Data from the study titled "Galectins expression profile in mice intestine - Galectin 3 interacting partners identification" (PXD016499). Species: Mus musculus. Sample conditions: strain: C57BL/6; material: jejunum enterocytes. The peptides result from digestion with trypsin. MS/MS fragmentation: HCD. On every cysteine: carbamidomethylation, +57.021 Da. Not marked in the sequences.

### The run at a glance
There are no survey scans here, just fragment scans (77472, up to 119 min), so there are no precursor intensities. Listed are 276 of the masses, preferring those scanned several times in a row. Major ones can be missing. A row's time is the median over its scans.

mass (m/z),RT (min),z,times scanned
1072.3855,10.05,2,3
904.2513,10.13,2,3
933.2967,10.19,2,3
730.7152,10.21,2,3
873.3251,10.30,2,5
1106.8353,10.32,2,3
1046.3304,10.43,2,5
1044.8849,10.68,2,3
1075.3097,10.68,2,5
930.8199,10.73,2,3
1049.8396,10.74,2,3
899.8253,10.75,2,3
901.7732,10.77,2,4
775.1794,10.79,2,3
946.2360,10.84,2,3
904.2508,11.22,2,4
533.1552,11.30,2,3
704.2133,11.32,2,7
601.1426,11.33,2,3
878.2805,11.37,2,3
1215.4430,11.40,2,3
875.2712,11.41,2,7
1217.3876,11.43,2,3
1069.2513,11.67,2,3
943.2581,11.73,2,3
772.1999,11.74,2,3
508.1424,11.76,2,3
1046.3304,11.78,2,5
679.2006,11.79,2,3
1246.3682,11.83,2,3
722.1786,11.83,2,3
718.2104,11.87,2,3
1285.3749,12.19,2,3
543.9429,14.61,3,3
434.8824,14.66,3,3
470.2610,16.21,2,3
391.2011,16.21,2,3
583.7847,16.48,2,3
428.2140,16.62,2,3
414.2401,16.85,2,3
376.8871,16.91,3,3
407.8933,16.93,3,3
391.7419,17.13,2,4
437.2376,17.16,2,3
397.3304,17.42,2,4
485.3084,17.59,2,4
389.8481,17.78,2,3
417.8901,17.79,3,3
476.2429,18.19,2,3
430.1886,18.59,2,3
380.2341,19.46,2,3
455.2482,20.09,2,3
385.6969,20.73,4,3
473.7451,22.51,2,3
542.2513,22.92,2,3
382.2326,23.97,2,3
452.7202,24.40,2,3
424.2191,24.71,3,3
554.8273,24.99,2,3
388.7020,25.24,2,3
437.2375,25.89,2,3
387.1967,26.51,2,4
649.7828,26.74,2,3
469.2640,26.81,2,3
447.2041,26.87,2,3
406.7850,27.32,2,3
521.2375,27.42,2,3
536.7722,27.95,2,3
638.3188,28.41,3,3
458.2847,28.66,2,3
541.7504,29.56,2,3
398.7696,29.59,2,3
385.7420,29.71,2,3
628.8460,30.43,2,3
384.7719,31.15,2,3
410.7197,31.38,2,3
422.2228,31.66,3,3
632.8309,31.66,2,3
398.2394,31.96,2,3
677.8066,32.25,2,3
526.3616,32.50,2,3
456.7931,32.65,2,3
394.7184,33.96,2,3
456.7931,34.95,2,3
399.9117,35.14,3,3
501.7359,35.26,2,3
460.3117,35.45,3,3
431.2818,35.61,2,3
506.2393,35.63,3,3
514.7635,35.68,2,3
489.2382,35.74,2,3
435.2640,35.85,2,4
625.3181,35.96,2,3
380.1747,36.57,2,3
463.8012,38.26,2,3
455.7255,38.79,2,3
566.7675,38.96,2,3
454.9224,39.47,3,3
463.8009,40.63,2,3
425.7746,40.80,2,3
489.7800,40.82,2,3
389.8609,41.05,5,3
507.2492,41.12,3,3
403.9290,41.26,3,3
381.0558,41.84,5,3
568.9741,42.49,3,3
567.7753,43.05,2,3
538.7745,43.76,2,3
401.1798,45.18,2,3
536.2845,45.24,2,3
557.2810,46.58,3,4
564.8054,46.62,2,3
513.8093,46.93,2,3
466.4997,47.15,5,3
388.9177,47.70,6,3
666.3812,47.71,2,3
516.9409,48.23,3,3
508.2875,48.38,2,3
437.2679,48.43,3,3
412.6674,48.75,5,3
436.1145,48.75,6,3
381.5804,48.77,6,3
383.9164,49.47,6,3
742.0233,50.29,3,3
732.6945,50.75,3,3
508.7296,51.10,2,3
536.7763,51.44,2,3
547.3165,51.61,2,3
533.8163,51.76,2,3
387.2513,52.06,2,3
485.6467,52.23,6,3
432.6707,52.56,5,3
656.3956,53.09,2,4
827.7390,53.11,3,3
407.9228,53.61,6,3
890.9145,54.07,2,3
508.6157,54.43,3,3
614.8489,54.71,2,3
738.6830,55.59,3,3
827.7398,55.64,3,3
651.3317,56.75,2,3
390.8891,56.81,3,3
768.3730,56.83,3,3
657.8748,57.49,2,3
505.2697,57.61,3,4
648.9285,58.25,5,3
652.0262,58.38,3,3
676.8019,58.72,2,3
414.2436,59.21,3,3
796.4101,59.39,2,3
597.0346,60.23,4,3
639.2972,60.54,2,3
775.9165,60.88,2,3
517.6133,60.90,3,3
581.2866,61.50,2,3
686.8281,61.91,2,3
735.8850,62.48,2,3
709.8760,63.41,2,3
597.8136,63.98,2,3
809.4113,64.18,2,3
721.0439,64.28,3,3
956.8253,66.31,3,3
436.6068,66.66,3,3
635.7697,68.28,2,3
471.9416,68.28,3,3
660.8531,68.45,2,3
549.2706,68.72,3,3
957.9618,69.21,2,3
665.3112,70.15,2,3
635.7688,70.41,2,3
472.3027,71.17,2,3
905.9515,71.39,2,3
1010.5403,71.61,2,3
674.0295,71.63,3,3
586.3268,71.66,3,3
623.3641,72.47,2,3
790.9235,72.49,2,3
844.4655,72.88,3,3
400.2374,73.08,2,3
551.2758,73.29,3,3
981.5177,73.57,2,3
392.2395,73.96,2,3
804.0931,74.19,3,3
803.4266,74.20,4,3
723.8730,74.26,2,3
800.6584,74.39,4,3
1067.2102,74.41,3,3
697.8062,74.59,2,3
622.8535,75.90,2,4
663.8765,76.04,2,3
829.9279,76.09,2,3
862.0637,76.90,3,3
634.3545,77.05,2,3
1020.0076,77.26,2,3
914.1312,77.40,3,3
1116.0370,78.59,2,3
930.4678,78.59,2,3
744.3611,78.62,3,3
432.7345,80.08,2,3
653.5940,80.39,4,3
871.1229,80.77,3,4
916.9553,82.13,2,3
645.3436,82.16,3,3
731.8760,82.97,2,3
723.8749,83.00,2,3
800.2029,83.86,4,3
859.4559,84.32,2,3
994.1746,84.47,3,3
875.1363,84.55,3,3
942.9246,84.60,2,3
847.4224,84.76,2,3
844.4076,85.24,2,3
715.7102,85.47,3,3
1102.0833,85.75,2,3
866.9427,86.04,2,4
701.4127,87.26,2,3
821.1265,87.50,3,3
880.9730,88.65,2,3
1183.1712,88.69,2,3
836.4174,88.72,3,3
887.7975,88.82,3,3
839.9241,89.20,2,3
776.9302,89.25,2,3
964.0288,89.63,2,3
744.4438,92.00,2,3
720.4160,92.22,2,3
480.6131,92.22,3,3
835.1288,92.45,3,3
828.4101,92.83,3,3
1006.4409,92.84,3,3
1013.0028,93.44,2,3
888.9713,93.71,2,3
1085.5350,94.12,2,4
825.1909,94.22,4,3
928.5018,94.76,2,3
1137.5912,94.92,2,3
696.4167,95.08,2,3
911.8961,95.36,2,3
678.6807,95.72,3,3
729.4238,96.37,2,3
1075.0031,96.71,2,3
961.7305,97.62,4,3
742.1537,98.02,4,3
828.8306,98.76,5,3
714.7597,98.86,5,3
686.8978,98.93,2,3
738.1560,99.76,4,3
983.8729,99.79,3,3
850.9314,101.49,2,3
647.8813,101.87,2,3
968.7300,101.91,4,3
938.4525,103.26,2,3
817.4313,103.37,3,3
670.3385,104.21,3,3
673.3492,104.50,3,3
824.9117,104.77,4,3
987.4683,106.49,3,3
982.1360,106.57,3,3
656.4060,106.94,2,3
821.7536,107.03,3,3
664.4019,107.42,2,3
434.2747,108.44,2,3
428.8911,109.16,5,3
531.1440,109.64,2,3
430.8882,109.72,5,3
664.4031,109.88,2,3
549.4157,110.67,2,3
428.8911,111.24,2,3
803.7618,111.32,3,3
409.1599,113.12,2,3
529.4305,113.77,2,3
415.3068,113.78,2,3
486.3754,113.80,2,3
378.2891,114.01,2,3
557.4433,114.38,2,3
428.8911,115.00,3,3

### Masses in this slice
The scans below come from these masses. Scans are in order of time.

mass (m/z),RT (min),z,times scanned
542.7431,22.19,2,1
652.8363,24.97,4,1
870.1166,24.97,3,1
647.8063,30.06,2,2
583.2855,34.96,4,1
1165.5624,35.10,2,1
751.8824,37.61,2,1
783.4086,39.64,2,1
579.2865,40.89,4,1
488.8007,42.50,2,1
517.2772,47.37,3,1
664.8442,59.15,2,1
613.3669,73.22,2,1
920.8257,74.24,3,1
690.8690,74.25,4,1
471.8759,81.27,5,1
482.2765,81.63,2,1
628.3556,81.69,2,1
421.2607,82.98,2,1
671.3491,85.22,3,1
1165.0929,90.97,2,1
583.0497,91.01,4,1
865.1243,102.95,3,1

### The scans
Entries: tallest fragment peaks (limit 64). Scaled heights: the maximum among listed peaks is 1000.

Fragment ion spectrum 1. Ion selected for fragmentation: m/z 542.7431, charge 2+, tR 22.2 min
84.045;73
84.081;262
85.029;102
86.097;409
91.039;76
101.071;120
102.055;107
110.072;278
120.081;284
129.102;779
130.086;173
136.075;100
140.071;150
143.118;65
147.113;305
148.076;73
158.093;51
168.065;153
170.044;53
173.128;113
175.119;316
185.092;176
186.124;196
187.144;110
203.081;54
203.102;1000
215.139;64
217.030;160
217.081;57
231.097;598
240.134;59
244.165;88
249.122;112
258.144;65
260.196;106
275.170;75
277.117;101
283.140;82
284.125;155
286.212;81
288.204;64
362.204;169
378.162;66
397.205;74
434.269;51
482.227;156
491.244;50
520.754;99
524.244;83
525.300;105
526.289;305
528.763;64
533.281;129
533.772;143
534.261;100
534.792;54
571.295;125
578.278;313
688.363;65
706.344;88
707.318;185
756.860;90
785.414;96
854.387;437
Best candidate: TEFESESQK
Confidence: 0.99
What each peak is:
84.05 → imm E-H2O
84.08 → imm K-NH3
101.07 → imm Q
102.06 → imm E
120.08 → imm F
129.10 → y1-H2O
130.09 → y1-NH3
147.11 → y1
203.10 → a2
231.10 → b2
258.14 → y2-NH3
275.17 → y2
362.20 → y3
378.16 → b3
491.24 → y4
578.28 → y5
707.32 → y6
854.39 → y7

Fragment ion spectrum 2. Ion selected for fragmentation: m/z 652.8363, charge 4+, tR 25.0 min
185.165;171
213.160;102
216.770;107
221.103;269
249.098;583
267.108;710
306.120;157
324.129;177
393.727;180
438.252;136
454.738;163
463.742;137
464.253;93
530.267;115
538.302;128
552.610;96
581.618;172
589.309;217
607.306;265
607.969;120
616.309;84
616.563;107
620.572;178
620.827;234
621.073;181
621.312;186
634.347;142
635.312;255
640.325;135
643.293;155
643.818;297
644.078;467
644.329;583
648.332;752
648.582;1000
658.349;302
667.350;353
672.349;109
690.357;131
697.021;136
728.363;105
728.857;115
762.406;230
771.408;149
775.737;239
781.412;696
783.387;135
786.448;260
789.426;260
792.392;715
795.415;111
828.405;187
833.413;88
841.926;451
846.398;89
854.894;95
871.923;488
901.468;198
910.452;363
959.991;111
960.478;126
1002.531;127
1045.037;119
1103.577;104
Best candidate: EHGPVGLVHVGAHTNTTDKPREEK
Confidence: 0.99
What each peak is:
185.17 → internal LV-CO
213.16 → internal LV
249.10 → b2-H2O
267.11 → b2
306.12 → b3-H2O
324.13 → b3
393.73 → y6²⁺
454.74 → b9-H2O²⁺
463.74 → b9²⁺
607.31 → y16³⁺
620.57 → y23⁴⁺
620.83 → y23⁴⁺ 13C
621.07 → y23⁴⁺ 13C2
640.33 → y17³⁺
648.33 → precursor-H2O⁴⁺
648.58 → precursor-NH3⁴⁺
658.35 → y5
672.35 → b7-H2O
690.36 → b7
697.02 → y19³⁺
728.36 → y12²⁺
762.41 → y21³⁺
771.41 → b8-H2O
781.41 → y22³⁺
783.39 → y14-H2O²⁺
786.45 → y6
789.43 → b8
792.39 → y14²⁺
833.41 → y15-NH3²⁺
841.93 → y15²⁺
901.47 → y7
910.45 → y16²⁺
959.99 → y17²⁺
1002.53 → y8
1045.04 → y19²⁺
1103.58 → y9

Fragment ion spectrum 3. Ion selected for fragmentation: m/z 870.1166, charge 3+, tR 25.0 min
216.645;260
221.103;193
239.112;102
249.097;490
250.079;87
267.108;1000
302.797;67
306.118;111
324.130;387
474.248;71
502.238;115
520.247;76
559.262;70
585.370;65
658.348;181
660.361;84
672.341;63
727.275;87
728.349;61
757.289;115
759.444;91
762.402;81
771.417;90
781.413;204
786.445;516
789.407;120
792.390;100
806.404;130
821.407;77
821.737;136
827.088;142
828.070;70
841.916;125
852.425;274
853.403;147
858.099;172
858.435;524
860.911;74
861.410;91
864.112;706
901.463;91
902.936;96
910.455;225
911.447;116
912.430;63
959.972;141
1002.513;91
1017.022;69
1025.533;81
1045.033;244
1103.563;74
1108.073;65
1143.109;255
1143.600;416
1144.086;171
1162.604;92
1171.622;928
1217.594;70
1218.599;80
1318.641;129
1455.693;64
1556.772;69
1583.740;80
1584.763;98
The same neutral mass as scan 2, at another charge and at about the same time. The peaks in common include that scan's y9, y12²⁺, y14²⁺, y15²⁺, y16²⁺, y17²⁺, y19²⁺ and y21³⁺.
Best candidate: EHGPVGLVHVGAHTNTTDKPREEK
Confidence: 0.99
What each peak is:
239.11 → a2
249.10 → b2-H2O
267.11 → b2
306.12 → b3-H2O
324.13 → b3
502.24 → b5-H2O
520.25 → b5
559.26 → b6-H2O
658.35 → y5
672.34 → b7-H2O
728.35 → y12²⁺
762.40 → y21³⁺
771.42 → b8-H2O
786.45 → y6
789.41 → b8
792.39 → y14²⁺
827.09 → y23³⁺
841.92 → y15²⁺
864.11 → precursor-H2O³⁺
901.46 → y7
902.94 → b18-H2O²⁺
910.46 → y16²⁺
959.97 → y17²⁺
1002.51 → y8
1025.53 → b10
1045.03 → y19²⁺
1103.56 → y9
1143.11 → y21²⁺
1162.60 → y22-H2O²⁺
1171.62 → y22²⁺
1217.59 → y10
1218.60 → y10 13C
1318.64 → y11
1455.69 → y12
1583.74 → y14

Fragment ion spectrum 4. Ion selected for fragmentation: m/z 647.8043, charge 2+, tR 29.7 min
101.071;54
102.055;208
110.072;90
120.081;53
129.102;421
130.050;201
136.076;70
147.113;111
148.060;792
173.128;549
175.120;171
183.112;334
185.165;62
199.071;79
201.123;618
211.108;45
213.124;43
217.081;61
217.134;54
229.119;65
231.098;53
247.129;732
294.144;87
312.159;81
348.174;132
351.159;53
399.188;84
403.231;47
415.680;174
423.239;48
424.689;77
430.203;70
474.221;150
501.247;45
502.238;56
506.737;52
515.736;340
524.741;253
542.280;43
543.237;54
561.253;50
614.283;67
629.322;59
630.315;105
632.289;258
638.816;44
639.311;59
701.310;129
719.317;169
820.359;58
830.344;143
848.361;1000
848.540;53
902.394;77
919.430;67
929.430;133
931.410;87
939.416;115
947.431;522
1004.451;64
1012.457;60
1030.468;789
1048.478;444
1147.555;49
Best candidate: KTEDSASEVTVE
Confidence: 0.99
What each peak is:
102.06 → imm E
130.05 → y1-H2O
148.06 → y1
173.13 → internal VT-CO
183.11 → internal VT-H2O
199.07 → internal SE-H2O
201.12 → internal VT
213.12 → b2-NH3
217.08 → internal SE
229.12 → y2-H2O
231.10 → internal TE
247.13 → y2
348.17 → y3
351.16 → b7-H2O²⁺
415.68 → b8-H2O²⁺
424.69 → b8²⁺
474.22 → b4
515.74 → b10-H2O²⁺
524.74 → b10²⁺
543.24 → b5-H2O
561.25 → b5
614.28 → b6-H2O
632.29 → b6
701.31 → b7-H2O
719.32 → b7
830.34 → b8-H2O
848.36 → b8
919.43 → a9
929.43 → b9-H2O
947.43 → b9
1030.47 → b10-H2O
1048.48 → b10
1147.56 → b11

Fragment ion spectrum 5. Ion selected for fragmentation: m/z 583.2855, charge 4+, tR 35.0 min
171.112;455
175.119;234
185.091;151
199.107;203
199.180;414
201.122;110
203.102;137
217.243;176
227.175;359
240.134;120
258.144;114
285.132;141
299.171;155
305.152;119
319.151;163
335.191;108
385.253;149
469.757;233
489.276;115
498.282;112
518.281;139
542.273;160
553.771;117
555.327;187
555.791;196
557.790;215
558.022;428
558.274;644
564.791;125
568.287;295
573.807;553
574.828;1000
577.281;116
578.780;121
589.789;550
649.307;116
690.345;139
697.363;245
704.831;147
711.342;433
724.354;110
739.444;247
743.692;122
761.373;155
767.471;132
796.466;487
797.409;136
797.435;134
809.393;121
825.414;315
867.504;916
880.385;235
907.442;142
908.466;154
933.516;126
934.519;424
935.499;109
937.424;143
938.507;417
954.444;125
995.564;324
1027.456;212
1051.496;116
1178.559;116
Best candidate: TPSVESHALTEPM(+15.99)EDKNISTK
Confidence: 0.90
What each peak is:
171.11 → a2
199.11 → b2
258.14 → a3
335.19 → y3
557.79 → y10-CH4SO²⁺
558.02 → y20⁴⁺
558.27 → y20⁴⁺ 13C
577.28 → y15³⁺
578.78 → precursor-H2O⁴⁺
589.79 → y10²⁺
649.31 → y17³⁺
704.83 → y12²⁺
711.34 → y19³⁺
743.69 → y20³⁺
761.37 → y13²⁺
1178.56 → y10

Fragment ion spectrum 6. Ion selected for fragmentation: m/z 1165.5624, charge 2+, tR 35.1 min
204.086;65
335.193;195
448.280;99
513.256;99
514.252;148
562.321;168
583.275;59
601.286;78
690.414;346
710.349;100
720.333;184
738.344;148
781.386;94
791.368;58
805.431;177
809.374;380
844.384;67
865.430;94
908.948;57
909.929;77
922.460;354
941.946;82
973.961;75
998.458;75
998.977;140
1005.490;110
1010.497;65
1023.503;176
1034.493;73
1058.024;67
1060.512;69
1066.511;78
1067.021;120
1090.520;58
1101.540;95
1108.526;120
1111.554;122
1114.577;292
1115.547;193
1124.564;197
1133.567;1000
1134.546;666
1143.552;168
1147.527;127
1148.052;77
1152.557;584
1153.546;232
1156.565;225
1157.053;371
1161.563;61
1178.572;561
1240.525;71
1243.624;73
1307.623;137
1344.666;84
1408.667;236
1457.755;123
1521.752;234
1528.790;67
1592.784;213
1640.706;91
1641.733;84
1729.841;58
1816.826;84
Best candidate: TPSVESHALTEPM(+15.99)EDKNISTK
Confidence: 0.99
What each peak is:
335.19 → y3
448.28 → y4
514.25 → b5
562.32 → y5
583.28 → b6-H2O
601.29 → b6
690.41 → y6
710.35 → a7
720.33 → b7-H2O
738.34 → b7
781.39 → a8
791.37 → b8-H2O
805.43 → y7
809.37 → b8
865.43 → y15²⁺
908.95 → y16²⁺
922.46 → b9
941.95 → b17²⁺
998.46 → b18²⁺
1005.49 → b10-H2O
1023.50 → b10
1066.51 → y19²⁺
1067.02 → y19²⁺ 13C
1114.58 → y10-CH4SO
1124.56 → a11
1133.57 → precursor-CH4SO²⁺
1134.55 → b11-H2O
1152.56 → b11
1156.57 → precursor-H2O²⁺
1157.05 → precursor-NH3²⁺
1161.56 → y10-NH3
1178.57 → y10
1243.62 → y11-CH4SO
1307.62 → y11
1344.67 → y12-CH4SO
1408.67 → y12
1457.76 → y13-CH4SO
1521.75 → y13
1528.79 → y14-CH4SO
1592.78 → y14
1640.71 → b15
1729.84 → y15

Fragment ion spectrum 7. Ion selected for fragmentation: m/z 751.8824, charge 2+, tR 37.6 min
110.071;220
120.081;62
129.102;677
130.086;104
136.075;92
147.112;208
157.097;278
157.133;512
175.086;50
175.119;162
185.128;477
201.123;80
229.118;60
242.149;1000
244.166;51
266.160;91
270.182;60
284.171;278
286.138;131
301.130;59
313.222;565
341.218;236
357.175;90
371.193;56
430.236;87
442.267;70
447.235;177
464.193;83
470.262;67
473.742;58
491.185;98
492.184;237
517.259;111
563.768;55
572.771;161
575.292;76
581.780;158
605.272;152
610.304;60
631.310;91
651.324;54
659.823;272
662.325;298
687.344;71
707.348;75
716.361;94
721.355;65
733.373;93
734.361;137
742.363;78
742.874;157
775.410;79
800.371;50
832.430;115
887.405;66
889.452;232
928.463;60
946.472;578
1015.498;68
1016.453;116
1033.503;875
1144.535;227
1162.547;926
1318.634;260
Best candidate: ALGVESGGGLSQYHK
Confidence: 0.99
What each peak is:
110.07 → imm H
129.10 → y1-H2O
130.09 → y1-NH3
136.08 → imm Y
147.11 → y1
157.10 → internal GV
157.13 → a2
185.13 → b2
201.12 → internal LS
229.12 → internal VE
242.15 → b3
266.16 → y2-H2O
270.18 → internal LGV
284.17 → y2
286.14 → internal GVE
301.13 → internal YH
313.22 → a4
341.22 → b4
442.27 → a5
447.24 → y3
470.26 → b5
473.74 → y9²⁺
517.26 → y10²⁺
572.77 → y11-H2O²⁺
575.29 → y4
581.78 → y11²⁺
631.31 → y12²⁺
659.82 → y13²⁺
662.33 → y5
716.36 → y14²⁺
742.87 → precursor-H2O²⁺
775.41 → y6
832.43 → y7
889.45 → y8
928.46 → b11
946.47 → y9
1015.50 → y10-H2O
1033.50 → y10
1144.54 → y11-H2O
1162.55 → y11
1318.63 → y13

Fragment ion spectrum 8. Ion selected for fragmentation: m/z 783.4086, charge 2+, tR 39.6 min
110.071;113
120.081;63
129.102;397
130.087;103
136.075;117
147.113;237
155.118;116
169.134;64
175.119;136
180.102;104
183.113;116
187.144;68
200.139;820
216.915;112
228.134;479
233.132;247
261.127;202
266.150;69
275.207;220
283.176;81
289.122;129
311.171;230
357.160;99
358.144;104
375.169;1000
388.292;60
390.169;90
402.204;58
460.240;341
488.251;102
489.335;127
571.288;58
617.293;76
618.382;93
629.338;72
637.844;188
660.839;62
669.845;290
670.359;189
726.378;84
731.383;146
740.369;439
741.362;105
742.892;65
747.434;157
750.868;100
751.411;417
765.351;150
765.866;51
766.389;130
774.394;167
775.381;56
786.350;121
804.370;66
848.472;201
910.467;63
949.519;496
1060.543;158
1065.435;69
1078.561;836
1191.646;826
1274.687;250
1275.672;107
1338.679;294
Best candidate: NLM(+15.99)IETTEETIKK
Confidence: 0.99
What each peak is:
129.10 → y1-H2O
130.09 → y1-NH3
147.11 → y1
200.14 → a2
228.13 → b2
233.13 → internal LM(+15.99)-CO
261.13 → internal LM(+15.99)
275.21 → y2
311.17 → b3-CH4SO
357.16 → b3-H2O
358.14 → b3-NH3
375.17 → b3
388.29 → y3
390.17 → internal M(+15.99)IE
488.25 → b4
489.34 → y4
617.29 → b5
618.38 → y5
637.84 → y11-CH4SO²⁺
660.84 → y11-H2O²⁺
669.85 → y11²⁺
751.41 → precursor-CH4SO²⁺
848.47 → y7
949.52 → y8
1060.54 → y9-H2O
1078.56 → y9
1191.65 → y10
1274.69 → y11-CH4SO
1338.68 → y11

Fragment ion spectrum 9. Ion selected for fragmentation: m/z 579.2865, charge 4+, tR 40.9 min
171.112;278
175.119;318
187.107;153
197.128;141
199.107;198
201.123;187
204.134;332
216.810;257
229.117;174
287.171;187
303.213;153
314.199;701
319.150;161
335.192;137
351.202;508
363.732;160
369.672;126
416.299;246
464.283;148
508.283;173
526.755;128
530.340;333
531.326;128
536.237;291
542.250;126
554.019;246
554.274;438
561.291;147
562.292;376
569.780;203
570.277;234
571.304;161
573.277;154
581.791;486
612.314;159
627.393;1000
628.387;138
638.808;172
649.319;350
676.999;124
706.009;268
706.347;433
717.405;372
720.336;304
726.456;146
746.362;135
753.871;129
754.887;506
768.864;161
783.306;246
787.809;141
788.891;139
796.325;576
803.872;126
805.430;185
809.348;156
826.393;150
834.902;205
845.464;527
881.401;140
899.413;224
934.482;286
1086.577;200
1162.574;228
Compared with scan 5, the neutral mass is about 16.00 Da lighter. The peaks in common include scan 5's b2 and y3. Shifted by that mass, divided by the ion's charge: scan 5's y10 to 1162.57, y10²⁺ to 581.79, y19³⁺ to 706.01, y20⁴⁺ to 554.02.
Best candidate: TPSVESHALTEPMEDKNISTK
Confidence: 0.90
What each peak is:
171.11 → a2
199.11 → b2
335.19 → y3
369.67 → b7²⁺
554.02 → y20⁴⁺
554.27 → y20⁴⁺ 13C
573.28 → y10-NH3²⁺
581.79 → y10²⁺
677.00 → y18³⁺
706.01 → y19³⁺
706.35 → y19³⁺ 13C
720.34 → b7-H2O
788.89 → y14²⁺
934.48 → y8
1162.57 → y10

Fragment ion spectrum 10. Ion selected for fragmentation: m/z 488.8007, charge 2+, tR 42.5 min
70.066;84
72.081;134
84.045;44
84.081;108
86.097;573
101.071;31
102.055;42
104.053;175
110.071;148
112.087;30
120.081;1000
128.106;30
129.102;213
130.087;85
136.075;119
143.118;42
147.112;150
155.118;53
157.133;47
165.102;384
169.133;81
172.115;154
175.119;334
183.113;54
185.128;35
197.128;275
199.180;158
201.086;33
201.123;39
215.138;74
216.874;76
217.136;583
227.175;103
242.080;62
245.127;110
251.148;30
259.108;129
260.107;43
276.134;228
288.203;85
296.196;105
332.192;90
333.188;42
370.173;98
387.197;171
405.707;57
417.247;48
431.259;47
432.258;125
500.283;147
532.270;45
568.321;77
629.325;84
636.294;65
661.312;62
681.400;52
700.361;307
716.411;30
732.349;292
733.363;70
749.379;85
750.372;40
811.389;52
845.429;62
Best candidate: (+26.02)-LGVLHVGQK
Confidence: 0.40
Also possible: something else, 0.60
What each peak is:
72.08 → imm V
84.05 → imm Q-NH3
84.08 → imm K-NH3
86.10 → imm L/I
101.07 → imm Q
110.07 → imm H
129.10 → y1-H2O
130.09 → y1-NH3
147.11 → y1
169.13 → a2
197.13 → b2
296.20 → b3
332.19 → y3
431.26 → y4
568.32 → y5
681.40 → y6

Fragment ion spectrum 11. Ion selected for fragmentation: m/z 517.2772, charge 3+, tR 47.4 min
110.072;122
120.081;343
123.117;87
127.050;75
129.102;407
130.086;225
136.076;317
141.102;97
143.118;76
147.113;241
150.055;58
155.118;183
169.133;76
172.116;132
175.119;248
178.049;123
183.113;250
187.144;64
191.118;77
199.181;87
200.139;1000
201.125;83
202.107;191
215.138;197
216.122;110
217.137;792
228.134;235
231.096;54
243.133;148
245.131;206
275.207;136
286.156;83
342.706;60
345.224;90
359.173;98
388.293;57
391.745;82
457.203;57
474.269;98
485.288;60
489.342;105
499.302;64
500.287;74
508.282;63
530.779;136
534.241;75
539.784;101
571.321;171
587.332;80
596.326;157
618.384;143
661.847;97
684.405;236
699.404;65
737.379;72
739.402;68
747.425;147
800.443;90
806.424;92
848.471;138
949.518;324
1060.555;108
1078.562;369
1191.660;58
Compared with scan 8, the neutral mass is about 15.99 Da lighter. Shared peaks include scan 8's y1, y2, y3, y4, y5, y7, y8 and y9. Moved by the same mass, divided by the ion's charge: that scan's b3 to 359.17, y11²⁺ to 661.85.
Best candidate: NLMIETTEETIKK
Confidence: 0.99
What each peak is:
129.10 → y1-H2O
130.09 → y1-NH3
147.11 → y1
200.14 → a2
228.13 → b2
275.21 → y2
359.17 → b3
388.29 → y3
489.34 → y4
530.78 → y9-H2O²⁺
539.78 → y9²⁺
596.33 → y10²⁺
618.38 → y5
661.85 → y11²⁺
747.43 → y6
848.47 → y7
949.52 → y8
1060.56 → y9-H2O
1078.56 → y9

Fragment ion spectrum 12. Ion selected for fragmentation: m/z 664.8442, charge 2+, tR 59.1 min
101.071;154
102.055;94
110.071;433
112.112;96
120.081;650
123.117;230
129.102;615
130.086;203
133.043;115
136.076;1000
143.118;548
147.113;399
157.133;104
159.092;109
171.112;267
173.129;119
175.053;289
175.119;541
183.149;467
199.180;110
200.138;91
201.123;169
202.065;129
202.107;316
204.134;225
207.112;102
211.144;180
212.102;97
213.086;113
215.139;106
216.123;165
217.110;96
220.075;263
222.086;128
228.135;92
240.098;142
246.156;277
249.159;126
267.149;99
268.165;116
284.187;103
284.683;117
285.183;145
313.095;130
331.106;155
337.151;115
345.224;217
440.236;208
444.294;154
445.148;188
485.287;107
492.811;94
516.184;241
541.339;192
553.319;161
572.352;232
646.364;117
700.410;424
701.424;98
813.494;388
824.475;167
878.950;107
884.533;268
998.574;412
Best candidate: (+42.01)-CQNALQQVVAR
Confidence: 0.90
What each peak is:
101.07 → imm Q
133.04 → imm C(cam)
175.05 → a1
175.12 → y1
246.16 → y2
313.10 → b2-H2O
331.11 → b2
345.22 → y3
444.29 → y4
445.15 → b3
516.18 → b4
572.35 → y5
700.41 → y6
813.49 → y7
884.53 → y8
998.57 → y9

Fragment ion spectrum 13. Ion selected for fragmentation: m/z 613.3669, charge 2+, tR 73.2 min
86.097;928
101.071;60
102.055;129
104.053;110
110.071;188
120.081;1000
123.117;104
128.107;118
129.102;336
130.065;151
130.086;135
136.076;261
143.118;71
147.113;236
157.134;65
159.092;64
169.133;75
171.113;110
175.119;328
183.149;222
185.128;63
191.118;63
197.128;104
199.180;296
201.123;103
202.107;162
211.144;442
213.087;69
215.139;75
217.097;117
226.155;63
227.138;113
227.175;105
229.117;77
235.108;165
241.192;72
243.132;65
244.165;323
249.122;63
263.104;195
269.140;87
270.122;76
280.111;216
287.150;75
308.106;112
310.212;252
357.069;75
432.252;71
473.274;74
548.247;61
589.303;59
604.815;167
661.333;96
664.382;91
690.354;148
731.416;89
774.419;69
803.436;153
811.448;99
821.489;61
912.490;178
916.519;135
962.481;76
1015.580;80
Best candidate: (+26.02)-LAVLITNSNVR
Confidence: 0.80
Also possible: something else, 0.20
What each peak is:
86.10 → imm L/I
175.12 → y1
183.15 → a2
211.14 → b2
310.21 → b3
589.30 → y5
690.35 → y6
803.44 → y7
916.52 → y8
1015.58 → y9

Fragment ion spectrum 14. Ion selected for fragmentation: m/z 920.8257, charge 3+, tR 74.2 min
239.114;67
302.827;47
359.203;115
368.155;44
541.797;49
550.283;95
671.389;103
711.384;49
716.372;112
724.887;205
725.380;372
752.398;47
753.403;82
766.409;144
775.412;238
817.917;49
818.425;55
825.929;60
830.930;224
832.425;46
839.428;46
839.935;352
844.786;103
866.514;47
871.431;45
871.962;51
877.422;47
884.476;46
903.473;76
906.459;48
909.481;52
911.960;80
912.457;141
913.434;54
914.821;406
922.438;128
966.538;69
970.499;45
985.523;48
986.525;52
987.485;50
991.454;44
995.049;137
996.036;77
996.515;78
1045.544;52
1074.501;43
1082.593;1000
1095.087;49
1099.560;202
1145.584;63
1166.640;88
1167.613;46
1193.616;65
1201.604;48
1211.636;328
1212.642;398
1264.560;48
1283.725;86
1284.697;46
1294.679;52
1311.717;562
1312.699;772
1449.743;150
Best candidate: LDLERETIELVHTEPTNVAQLPSR
Confidence: 0.90
What each peak is:
239.11 → internal HT
359.20 → y3
368.16 → internal HTE
541.80 → y10²⁺
550.28 → b9²⁺
671.39 → y6
716.37 → b12-NH3²⁺
724.89 → b12²⁺
725.38 → y13²⁺
766.41 → b13-H2O²⁺
775.41 → b13²⁺
830.93 → b14-H2O²⁺
839.43 → b7-H2O
839.94 → b14²⁺
844.79 → y22³⁺
914.82 → precursor-H2O³⁺
987.49 → b17-NH3²⁺
1045.54 → b18²⁺
1082.59 → y10
1099.56 → b9
1193.62 → y11-H2O
1201.60 → y21-NH3²⁺
1211.64 → y11
1212.64 → b10
1283.73 → a11
1294.68 → b11-NH3
1311.72 → b11
1312.70 → y12
1449.74 → y13

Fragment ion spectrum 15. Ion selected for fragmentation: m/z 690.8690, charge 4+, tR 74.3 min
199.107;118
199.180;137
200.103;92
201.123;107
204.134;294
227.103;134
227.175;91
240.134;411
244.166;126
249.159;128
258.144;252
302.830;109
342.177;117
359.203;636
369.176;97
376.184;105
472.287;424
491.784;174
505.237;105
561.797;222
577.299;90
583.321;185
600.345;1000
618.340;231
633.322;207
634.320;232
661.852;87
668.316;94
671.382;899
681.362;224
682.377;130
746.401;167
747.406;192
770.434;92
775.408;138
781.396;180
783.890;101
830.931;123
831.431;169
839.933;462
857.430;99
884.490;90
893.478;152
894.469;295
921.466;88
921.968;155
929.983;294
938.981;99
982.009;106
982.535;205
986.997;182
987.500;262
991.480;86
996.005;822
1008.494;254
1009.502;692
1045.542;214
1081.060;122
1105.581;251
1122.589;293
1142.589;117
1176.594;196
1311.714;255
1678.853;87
The same neutral mass as scan 14, at another charge and at about the same time. The peaks in common include scan 14's b11, b13²⁺, b14²⁺, b18²⁺, y3 and y6.
Best candidate: LDLERETIELVHTEPTNVAQLPSR
Confidence: 0.90
What each peak is:
199.11 → internal PT
200.10 → internal AQ
201.12 → a2
227.10 → internal EP
342.18 → y3-NH3
359.20 → y3
472.29 → y4
583.32 → y5-NH3
600.35 → y5
671.38 → y6
775.41 → b13²⁺
830.93 → b14-H2O²⁺
831.43 → b14-H2O²⁺ 13C
839.93 → b14²⁺
857.43 → b7
884.49 → y8
929.98 → b16-H2O²⁺
938.98 → b16²⁺
987.00 → b17-H2O²⁺
987.50 → b17-NH3²⁺
996.01 → b17²⁺
1045.54 → b18²⁺
1081.06 → b19²⁺
1311.71 → b11
1678.85 → b14
Likely also present: GSLLDFLKEGDGK (2+, m/z 689.86): y2 204.13, b3 258.14, y4 376.18, b6 633.32, y7 746.40, y9 1008.49

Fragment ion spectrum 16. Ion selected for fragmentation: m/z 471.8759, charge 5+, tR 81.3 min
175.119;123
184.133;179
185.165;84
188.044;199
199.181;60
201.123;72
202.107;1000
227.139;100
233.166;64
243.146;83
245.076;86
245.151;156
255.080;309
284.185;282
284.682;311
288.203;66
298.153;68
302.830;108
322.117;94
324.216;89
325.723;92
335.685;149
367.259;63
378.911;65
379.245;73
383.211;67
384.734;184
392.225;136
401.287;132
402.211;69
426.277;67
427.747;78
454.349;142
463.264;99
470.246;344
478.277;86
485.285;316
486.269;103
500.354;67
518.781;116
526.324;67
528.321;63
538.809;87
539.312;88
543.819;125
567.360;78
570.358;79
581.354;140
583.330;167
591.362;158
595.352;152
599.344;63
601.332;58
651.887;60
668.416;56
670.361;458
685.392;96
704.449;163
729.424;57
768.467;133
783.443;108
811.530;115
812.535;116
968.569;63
Best candidate: GIGHLLLKDELLQAALSLSHAR
Confidence: 0.99
What each peak is:
175.12 → y1
335.69 → y6²⁺
383.21 → y3
392.23 → y7²⁺
427.75 → y8²⁺
463.26 → y9²⁺
470.25 → y4
478.28 → b5
518.78 → y10-NH3²⁺
538.81 → b10²⁺
539.31 → b10²⁺ 13C
583.33 → y5
591.36 → b6
595.35 → b11²⁺
651.89 → b12²⁺
670.36 → y6
704.45 → b7
783.44 → y7

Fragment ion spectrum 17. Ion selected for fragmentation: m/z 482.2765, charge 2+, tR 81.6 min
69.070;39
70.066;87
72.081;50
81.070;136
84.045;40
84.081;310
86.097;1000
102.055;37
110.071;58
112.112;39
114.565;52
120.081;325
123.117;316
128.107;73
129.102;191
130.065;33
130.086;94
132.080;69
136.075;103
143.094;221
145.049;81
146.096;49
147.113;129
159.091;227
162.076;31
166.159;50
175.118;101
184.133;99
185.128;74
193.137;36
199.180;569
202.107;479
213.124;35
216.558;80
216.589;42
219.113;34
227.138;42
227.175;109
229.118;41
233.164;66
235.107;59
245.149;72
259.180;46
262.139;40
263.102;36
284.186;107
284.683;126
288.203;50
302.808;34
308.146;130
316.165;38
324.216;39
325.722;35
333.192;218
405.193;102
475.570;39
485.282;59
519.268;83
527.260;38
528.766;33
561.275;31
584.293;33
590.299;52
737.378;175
Best candidate: IIFAWWK
Confidence: 0.98
What each peak is:
84.08 → imm K-NH3
86.10 → imm L/I
120.08 → imm F
129.10 → y1-H2O
130.09 → y1-NH3
147.11 → y1
159.09 → imm W
199.18 → a2
219.11 → internal FA
227.18 → b2
316.17 → y2-NH3
333.19 → y2
405.19 → internal FAW
519.27 → y3
590.30 → y4
737.38 → y5

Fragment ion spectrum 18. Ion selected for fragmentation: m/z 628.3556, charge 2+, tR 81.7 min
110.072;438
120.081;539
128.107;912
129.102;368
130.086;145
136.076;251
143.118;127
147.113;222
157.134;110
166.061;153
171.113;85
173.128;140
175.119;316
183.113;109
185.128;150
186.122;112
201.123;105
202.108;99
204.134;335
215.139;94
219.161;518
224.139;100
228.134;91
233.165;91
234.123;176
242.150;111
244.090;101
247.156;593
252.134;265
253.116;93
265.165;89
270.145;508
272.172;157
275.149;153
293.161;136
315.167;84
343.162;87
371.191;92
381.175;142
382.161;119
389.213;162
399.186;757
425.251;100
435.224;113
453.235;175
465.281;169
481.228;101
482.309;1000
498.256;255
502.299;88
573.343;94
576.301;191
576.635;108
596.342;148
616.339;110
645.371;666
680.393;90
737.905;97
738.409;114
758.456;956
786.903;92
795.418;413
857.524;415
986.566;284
Best candidate: (+42.01)-LNEVLYPPLR
Confidence: 0.55
Also possible: something else, 0.45
What each peak is:
128.11 → a1
136.08 → imm Y
175.12 → y1
242.15 → a2
252.13 → b2-H2O
253.12 → b2-NH3
270.15 → b2
343.16 → internal NEV
371.19 → a3
381.18 → b3-H2O
382.16 → b3-NH3
399.19 → b3
465.28 → y4-NH3
481.23 → b4-NH3
482.31 → y4
498.26 → b4
645.37 → y5
758.46 → y6
857.52 → y7
986.57 → y8

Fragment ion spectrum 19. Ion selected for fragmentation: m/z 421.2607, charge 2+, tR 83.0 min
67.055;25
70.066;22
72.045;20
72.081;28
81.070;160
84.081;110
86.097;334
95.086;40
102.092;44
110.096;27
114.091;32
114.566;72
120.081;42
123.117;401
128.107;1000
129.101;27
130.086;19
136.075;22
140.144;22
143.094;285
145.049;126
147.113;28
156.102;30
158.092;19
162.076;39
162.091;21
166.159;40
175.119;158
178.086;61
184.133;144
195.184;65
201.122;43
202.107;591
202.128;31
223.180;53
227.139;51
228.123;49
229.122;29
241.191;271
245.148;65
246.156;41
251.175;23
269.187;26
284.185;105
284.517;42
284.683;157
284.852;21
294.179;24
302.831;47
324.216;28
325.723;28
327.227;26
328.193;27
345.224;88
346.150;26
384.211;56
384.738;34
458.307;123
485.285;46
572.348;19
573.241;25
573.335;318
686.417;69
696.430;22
Best candidate: (+42.01)-LLDIVAR
Confidence: 0.90
What each peak is:
72.08 → imm V
86.10 → imm L/I
128.11 → a1
156.10 → b1
158.09 → y1-NH3
175.12 → y1
241.19 → a2
246.16 → y2
251.18 → b2-H2O
269.19 → b2
328.19 → y3-NH3
345.22 → y3
384.21 → b3
458.31 → y4
573.34 → y5
686.42 → y6

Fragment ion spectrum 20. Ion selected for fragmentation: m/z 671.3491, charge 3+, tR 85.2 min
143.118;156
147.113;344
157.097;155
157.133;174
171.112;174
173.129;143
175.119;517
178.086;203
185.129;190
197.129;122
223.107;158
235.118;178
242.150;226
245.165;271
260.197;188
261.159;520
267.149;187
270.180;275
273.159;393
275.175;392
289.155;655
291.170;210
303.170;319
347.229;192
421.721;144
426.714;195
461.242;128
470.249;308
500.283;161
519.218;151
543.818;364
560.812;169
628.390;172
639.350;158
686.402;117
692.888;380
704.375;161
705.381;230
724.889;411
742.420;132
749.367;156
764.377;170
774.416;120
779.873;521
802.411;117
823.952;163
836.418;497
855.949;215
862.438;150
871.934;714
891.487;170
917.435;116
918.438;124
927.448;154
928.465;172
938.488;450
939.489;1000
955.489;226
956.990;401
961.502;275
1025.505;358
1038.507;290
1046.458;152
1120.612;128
Best candidate: VGLAICYDMRFPELSLK
Confidence: 0.99
What each peak is:
147.11 → y1
157.10 → b2
242.15 → internal GLA
260.20 → y2
270.18 → b3
347.23 → y3
560.81 → y9²⁺
686.40 → y6
779.87 → y12²⁺
836.42 → y13²⁺
871.93 → y14²⁺
956.99 → y16²⁺
1120.61 → y9

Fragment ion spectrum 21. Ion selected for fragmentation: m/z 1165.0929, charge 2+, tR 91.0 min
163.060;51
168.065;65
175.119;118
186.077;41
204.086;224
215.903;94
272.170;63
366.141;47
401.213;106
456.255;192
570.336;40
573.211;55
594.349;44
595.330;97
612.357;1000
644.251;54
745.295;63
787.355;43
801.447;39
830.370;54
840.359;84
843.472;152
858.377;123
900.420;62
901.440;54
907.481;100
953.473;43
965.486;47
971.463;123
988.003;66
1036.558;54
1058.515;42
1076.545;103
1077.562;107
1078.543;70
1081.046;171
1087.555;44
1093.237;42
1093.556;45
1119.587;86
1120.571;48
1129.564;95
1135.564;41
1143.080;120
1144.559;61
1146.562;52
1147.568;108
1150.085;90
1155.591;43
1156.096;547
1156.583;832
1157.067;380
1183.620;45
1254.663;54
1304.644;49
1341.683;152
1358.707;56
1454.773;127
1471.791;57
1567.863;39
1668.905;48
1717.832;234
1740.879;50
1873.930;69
Best candidate: APWCETIISAFNVLDRPSPR
Confidence: 0.99
What each peak is:
175.12 → y1
272.17 → y2
456.26 → y4
573.21 → internal PWCE
594.35 → y5-H2O
595.33 → y5-NH3
612.36 → y5
644.25 → b5
745.30 → b6
840.36 → b7-H2O
843.47 → y15²⁺
858.38 → b7
953.47 → b8-H2O
971.46 → b8
988.00 → y17²⁺
1036.56 → y9-NH3
1058.52 → b9
1081.05 → y18²⁺
1120.57 → y19-H2O²⁺
1129.56 → y19²⁺
1156.10 → precursor-H2O²⁺
1156.58 → precursor-NH3²⁺
1183.62 → y10-NH3
1254.66 → y11-NH3
1341.68 → y12-NH3
1358.71 → y12
1454.77 → y13-NH3
1471.79 → y13
1567.86 → y14-NH3
1668.91 → y15-NH3
1717.83 → b15
1873.93 → b16

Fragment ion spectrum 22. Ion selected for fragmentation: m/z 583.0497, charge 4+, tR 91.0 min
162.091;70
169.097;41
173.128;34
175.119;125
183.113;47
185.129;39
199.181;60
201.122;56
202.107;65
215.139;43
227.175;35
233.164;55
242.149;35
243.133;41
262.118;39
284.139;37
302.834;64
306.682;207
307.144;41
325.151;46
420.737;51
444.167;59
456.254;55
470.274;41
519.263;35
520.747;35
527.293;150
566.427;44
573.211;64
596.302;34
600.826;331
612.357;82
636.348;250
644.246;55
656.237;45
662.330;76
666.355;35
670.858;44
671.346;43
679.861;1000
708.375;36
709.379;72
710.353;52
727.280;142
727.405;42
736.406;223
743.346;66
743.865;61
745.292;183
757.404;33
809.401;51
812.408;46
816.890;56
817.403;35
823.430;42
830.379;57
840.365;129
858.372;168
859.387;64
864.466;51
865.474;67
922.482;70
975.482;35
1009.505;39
The same neutral mass as scan 21, in a different charge state and at about the same time. Shared peaks include that scan's b5, b6, b7, y1, y4 and y5.
Best candidate: APWCETIISAFNVLDRPSPR
Confidence: 0.99
What each peak is:
169.10 → b2
173.13 → internal IS-CO
175.12 → y1
183.11 → internal IS-H2O
199.18 → internal II-CO
201.12 → internal IS
215.14 → internal TI
227.18 → internal II
243.13 → y6³⁺
262.12 → internal FN
284.14 → internal PW
306.68 → y5²⁺
420.74 → y7²⁺
444.17 → internal PWC
456.25 → y4
470.27 → y8²⁺
527.29 → y9²⁺
573.21 → internal PWCE
600.83 → y10²⁺
612.36 → y5
636.35 → y11²⁺
644.25 → b5
670.86 → y12-H2O²⁺
671.35 → y12-NH3²⁺
679.86 → y12²⁺
709.38 → y6-H2O
710.35 → y6-NH3
727.28 → b6-H2O
727.41 → y13-H2O²⁺
736.41 → y13²⁺
745.29 → b6
823.43 → y7-NH3
840.37 → b7-H2O
858.37 → b7

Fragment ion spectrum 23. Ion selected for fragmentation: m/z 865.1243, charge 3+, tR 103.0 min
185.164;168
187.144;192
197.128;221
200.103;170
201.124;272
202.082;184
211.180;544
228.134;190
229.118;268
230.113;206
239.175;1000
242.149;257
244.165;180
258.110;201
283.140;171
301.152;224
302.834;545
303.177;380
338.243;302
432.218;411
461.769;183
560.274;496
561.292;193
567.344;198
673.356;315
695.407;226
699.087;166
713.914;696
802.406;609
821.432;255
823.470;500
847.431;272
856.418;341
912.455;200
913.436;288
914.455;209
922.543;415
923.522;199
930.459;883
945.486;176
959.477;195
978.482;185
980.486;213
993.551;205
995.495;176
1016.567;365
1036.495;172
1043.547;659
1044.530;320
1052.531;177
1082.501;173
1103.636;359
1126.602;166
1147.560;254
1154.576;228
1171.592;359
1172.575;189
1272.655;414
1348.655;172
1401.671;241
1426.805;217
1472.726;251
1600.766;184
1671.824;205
Best candidate: (+26.02)-VLVTQQQVAQAETQLQELQEQR
Confidence: 0.80
Also possible: something else, 0.20
What each peak is:
200.10 → internal AQ
201.12 → internal VT
211.18 → a2
228.13 → internal QV
230.11 → internal TQ
239.18 → b2
242.15 → internal QL
258.11 → internal QE
303.18 → y2
338.24 → b3
432.22 → y3
560.27 → y4
567.34 → b5
673.36 → y5
695.41 → b6
802.41 → y6
823.47 → b7
912.46 → y7-H2O
913.44 → y7-NH3
922.54 → b8
930.46 → y7
1043.55 → y8
1103.64 → b10-H2O
1154.58 → y9-NH3
1171.59 → y9
1272.66 → y10
1401.67 → y11
1472.73 → y12
1600.77 → y13
1671.82 → y14

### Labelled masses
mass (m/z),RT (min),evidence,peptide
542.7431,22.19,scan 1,TEFESESQK
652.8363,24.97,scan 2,EHGPVGLVHVGAHTNTTDKPREEK
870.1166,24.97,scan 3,EHGPVGLVHVGAHTNTTDKPREEK
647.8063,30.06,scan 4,KTEDSASEVTVE
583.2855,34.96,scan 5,TPSVESHALTEPM(+15.99)EDKNISTK
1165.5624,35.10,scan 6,TPSVESHALTEPM(+15.99)EDKNISTK
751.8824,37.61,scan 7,ALGVESGGGLSQYHK
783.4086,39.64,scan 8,NLM(+15.99)IETTEETIKK
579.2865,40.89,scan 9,TPSVESHALTEPMEDKNISTK
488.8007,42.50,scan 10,(+26.02)-LGVLHVGQK (only a guess)
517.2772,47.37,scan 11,NLMIETTEETIKK
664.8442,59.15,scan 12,(+42.01)-CQNALQQVVAR
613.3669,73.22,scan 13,(+26.02)-LAVLITNSNVR (uncertain)
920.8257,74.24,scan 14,LDLERETIELVHTEPTNVAQLPSR
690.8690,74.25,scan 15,LDLERETIELVHTEPTNVAQLPSR
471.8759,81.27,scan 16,GIGHLLLKDELLQAALSLSHAR
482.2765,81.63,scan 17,IIFAWWK
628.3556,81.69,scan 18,(+42.01)-LNEVLYPPLR (uncertain)
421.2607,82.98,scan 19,(+42.01)-LLDIVAR
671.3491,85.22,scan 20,VGLAICYDMRFPELSLK
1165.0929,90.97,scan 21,APWCETIISAFNVLDRPSPR
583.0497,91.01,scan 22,APWCETIISAFNVLDRPSPR
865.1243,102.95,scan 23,(+26.02)-VLVTQQQVAQAETQLQELQEQR (uncertain)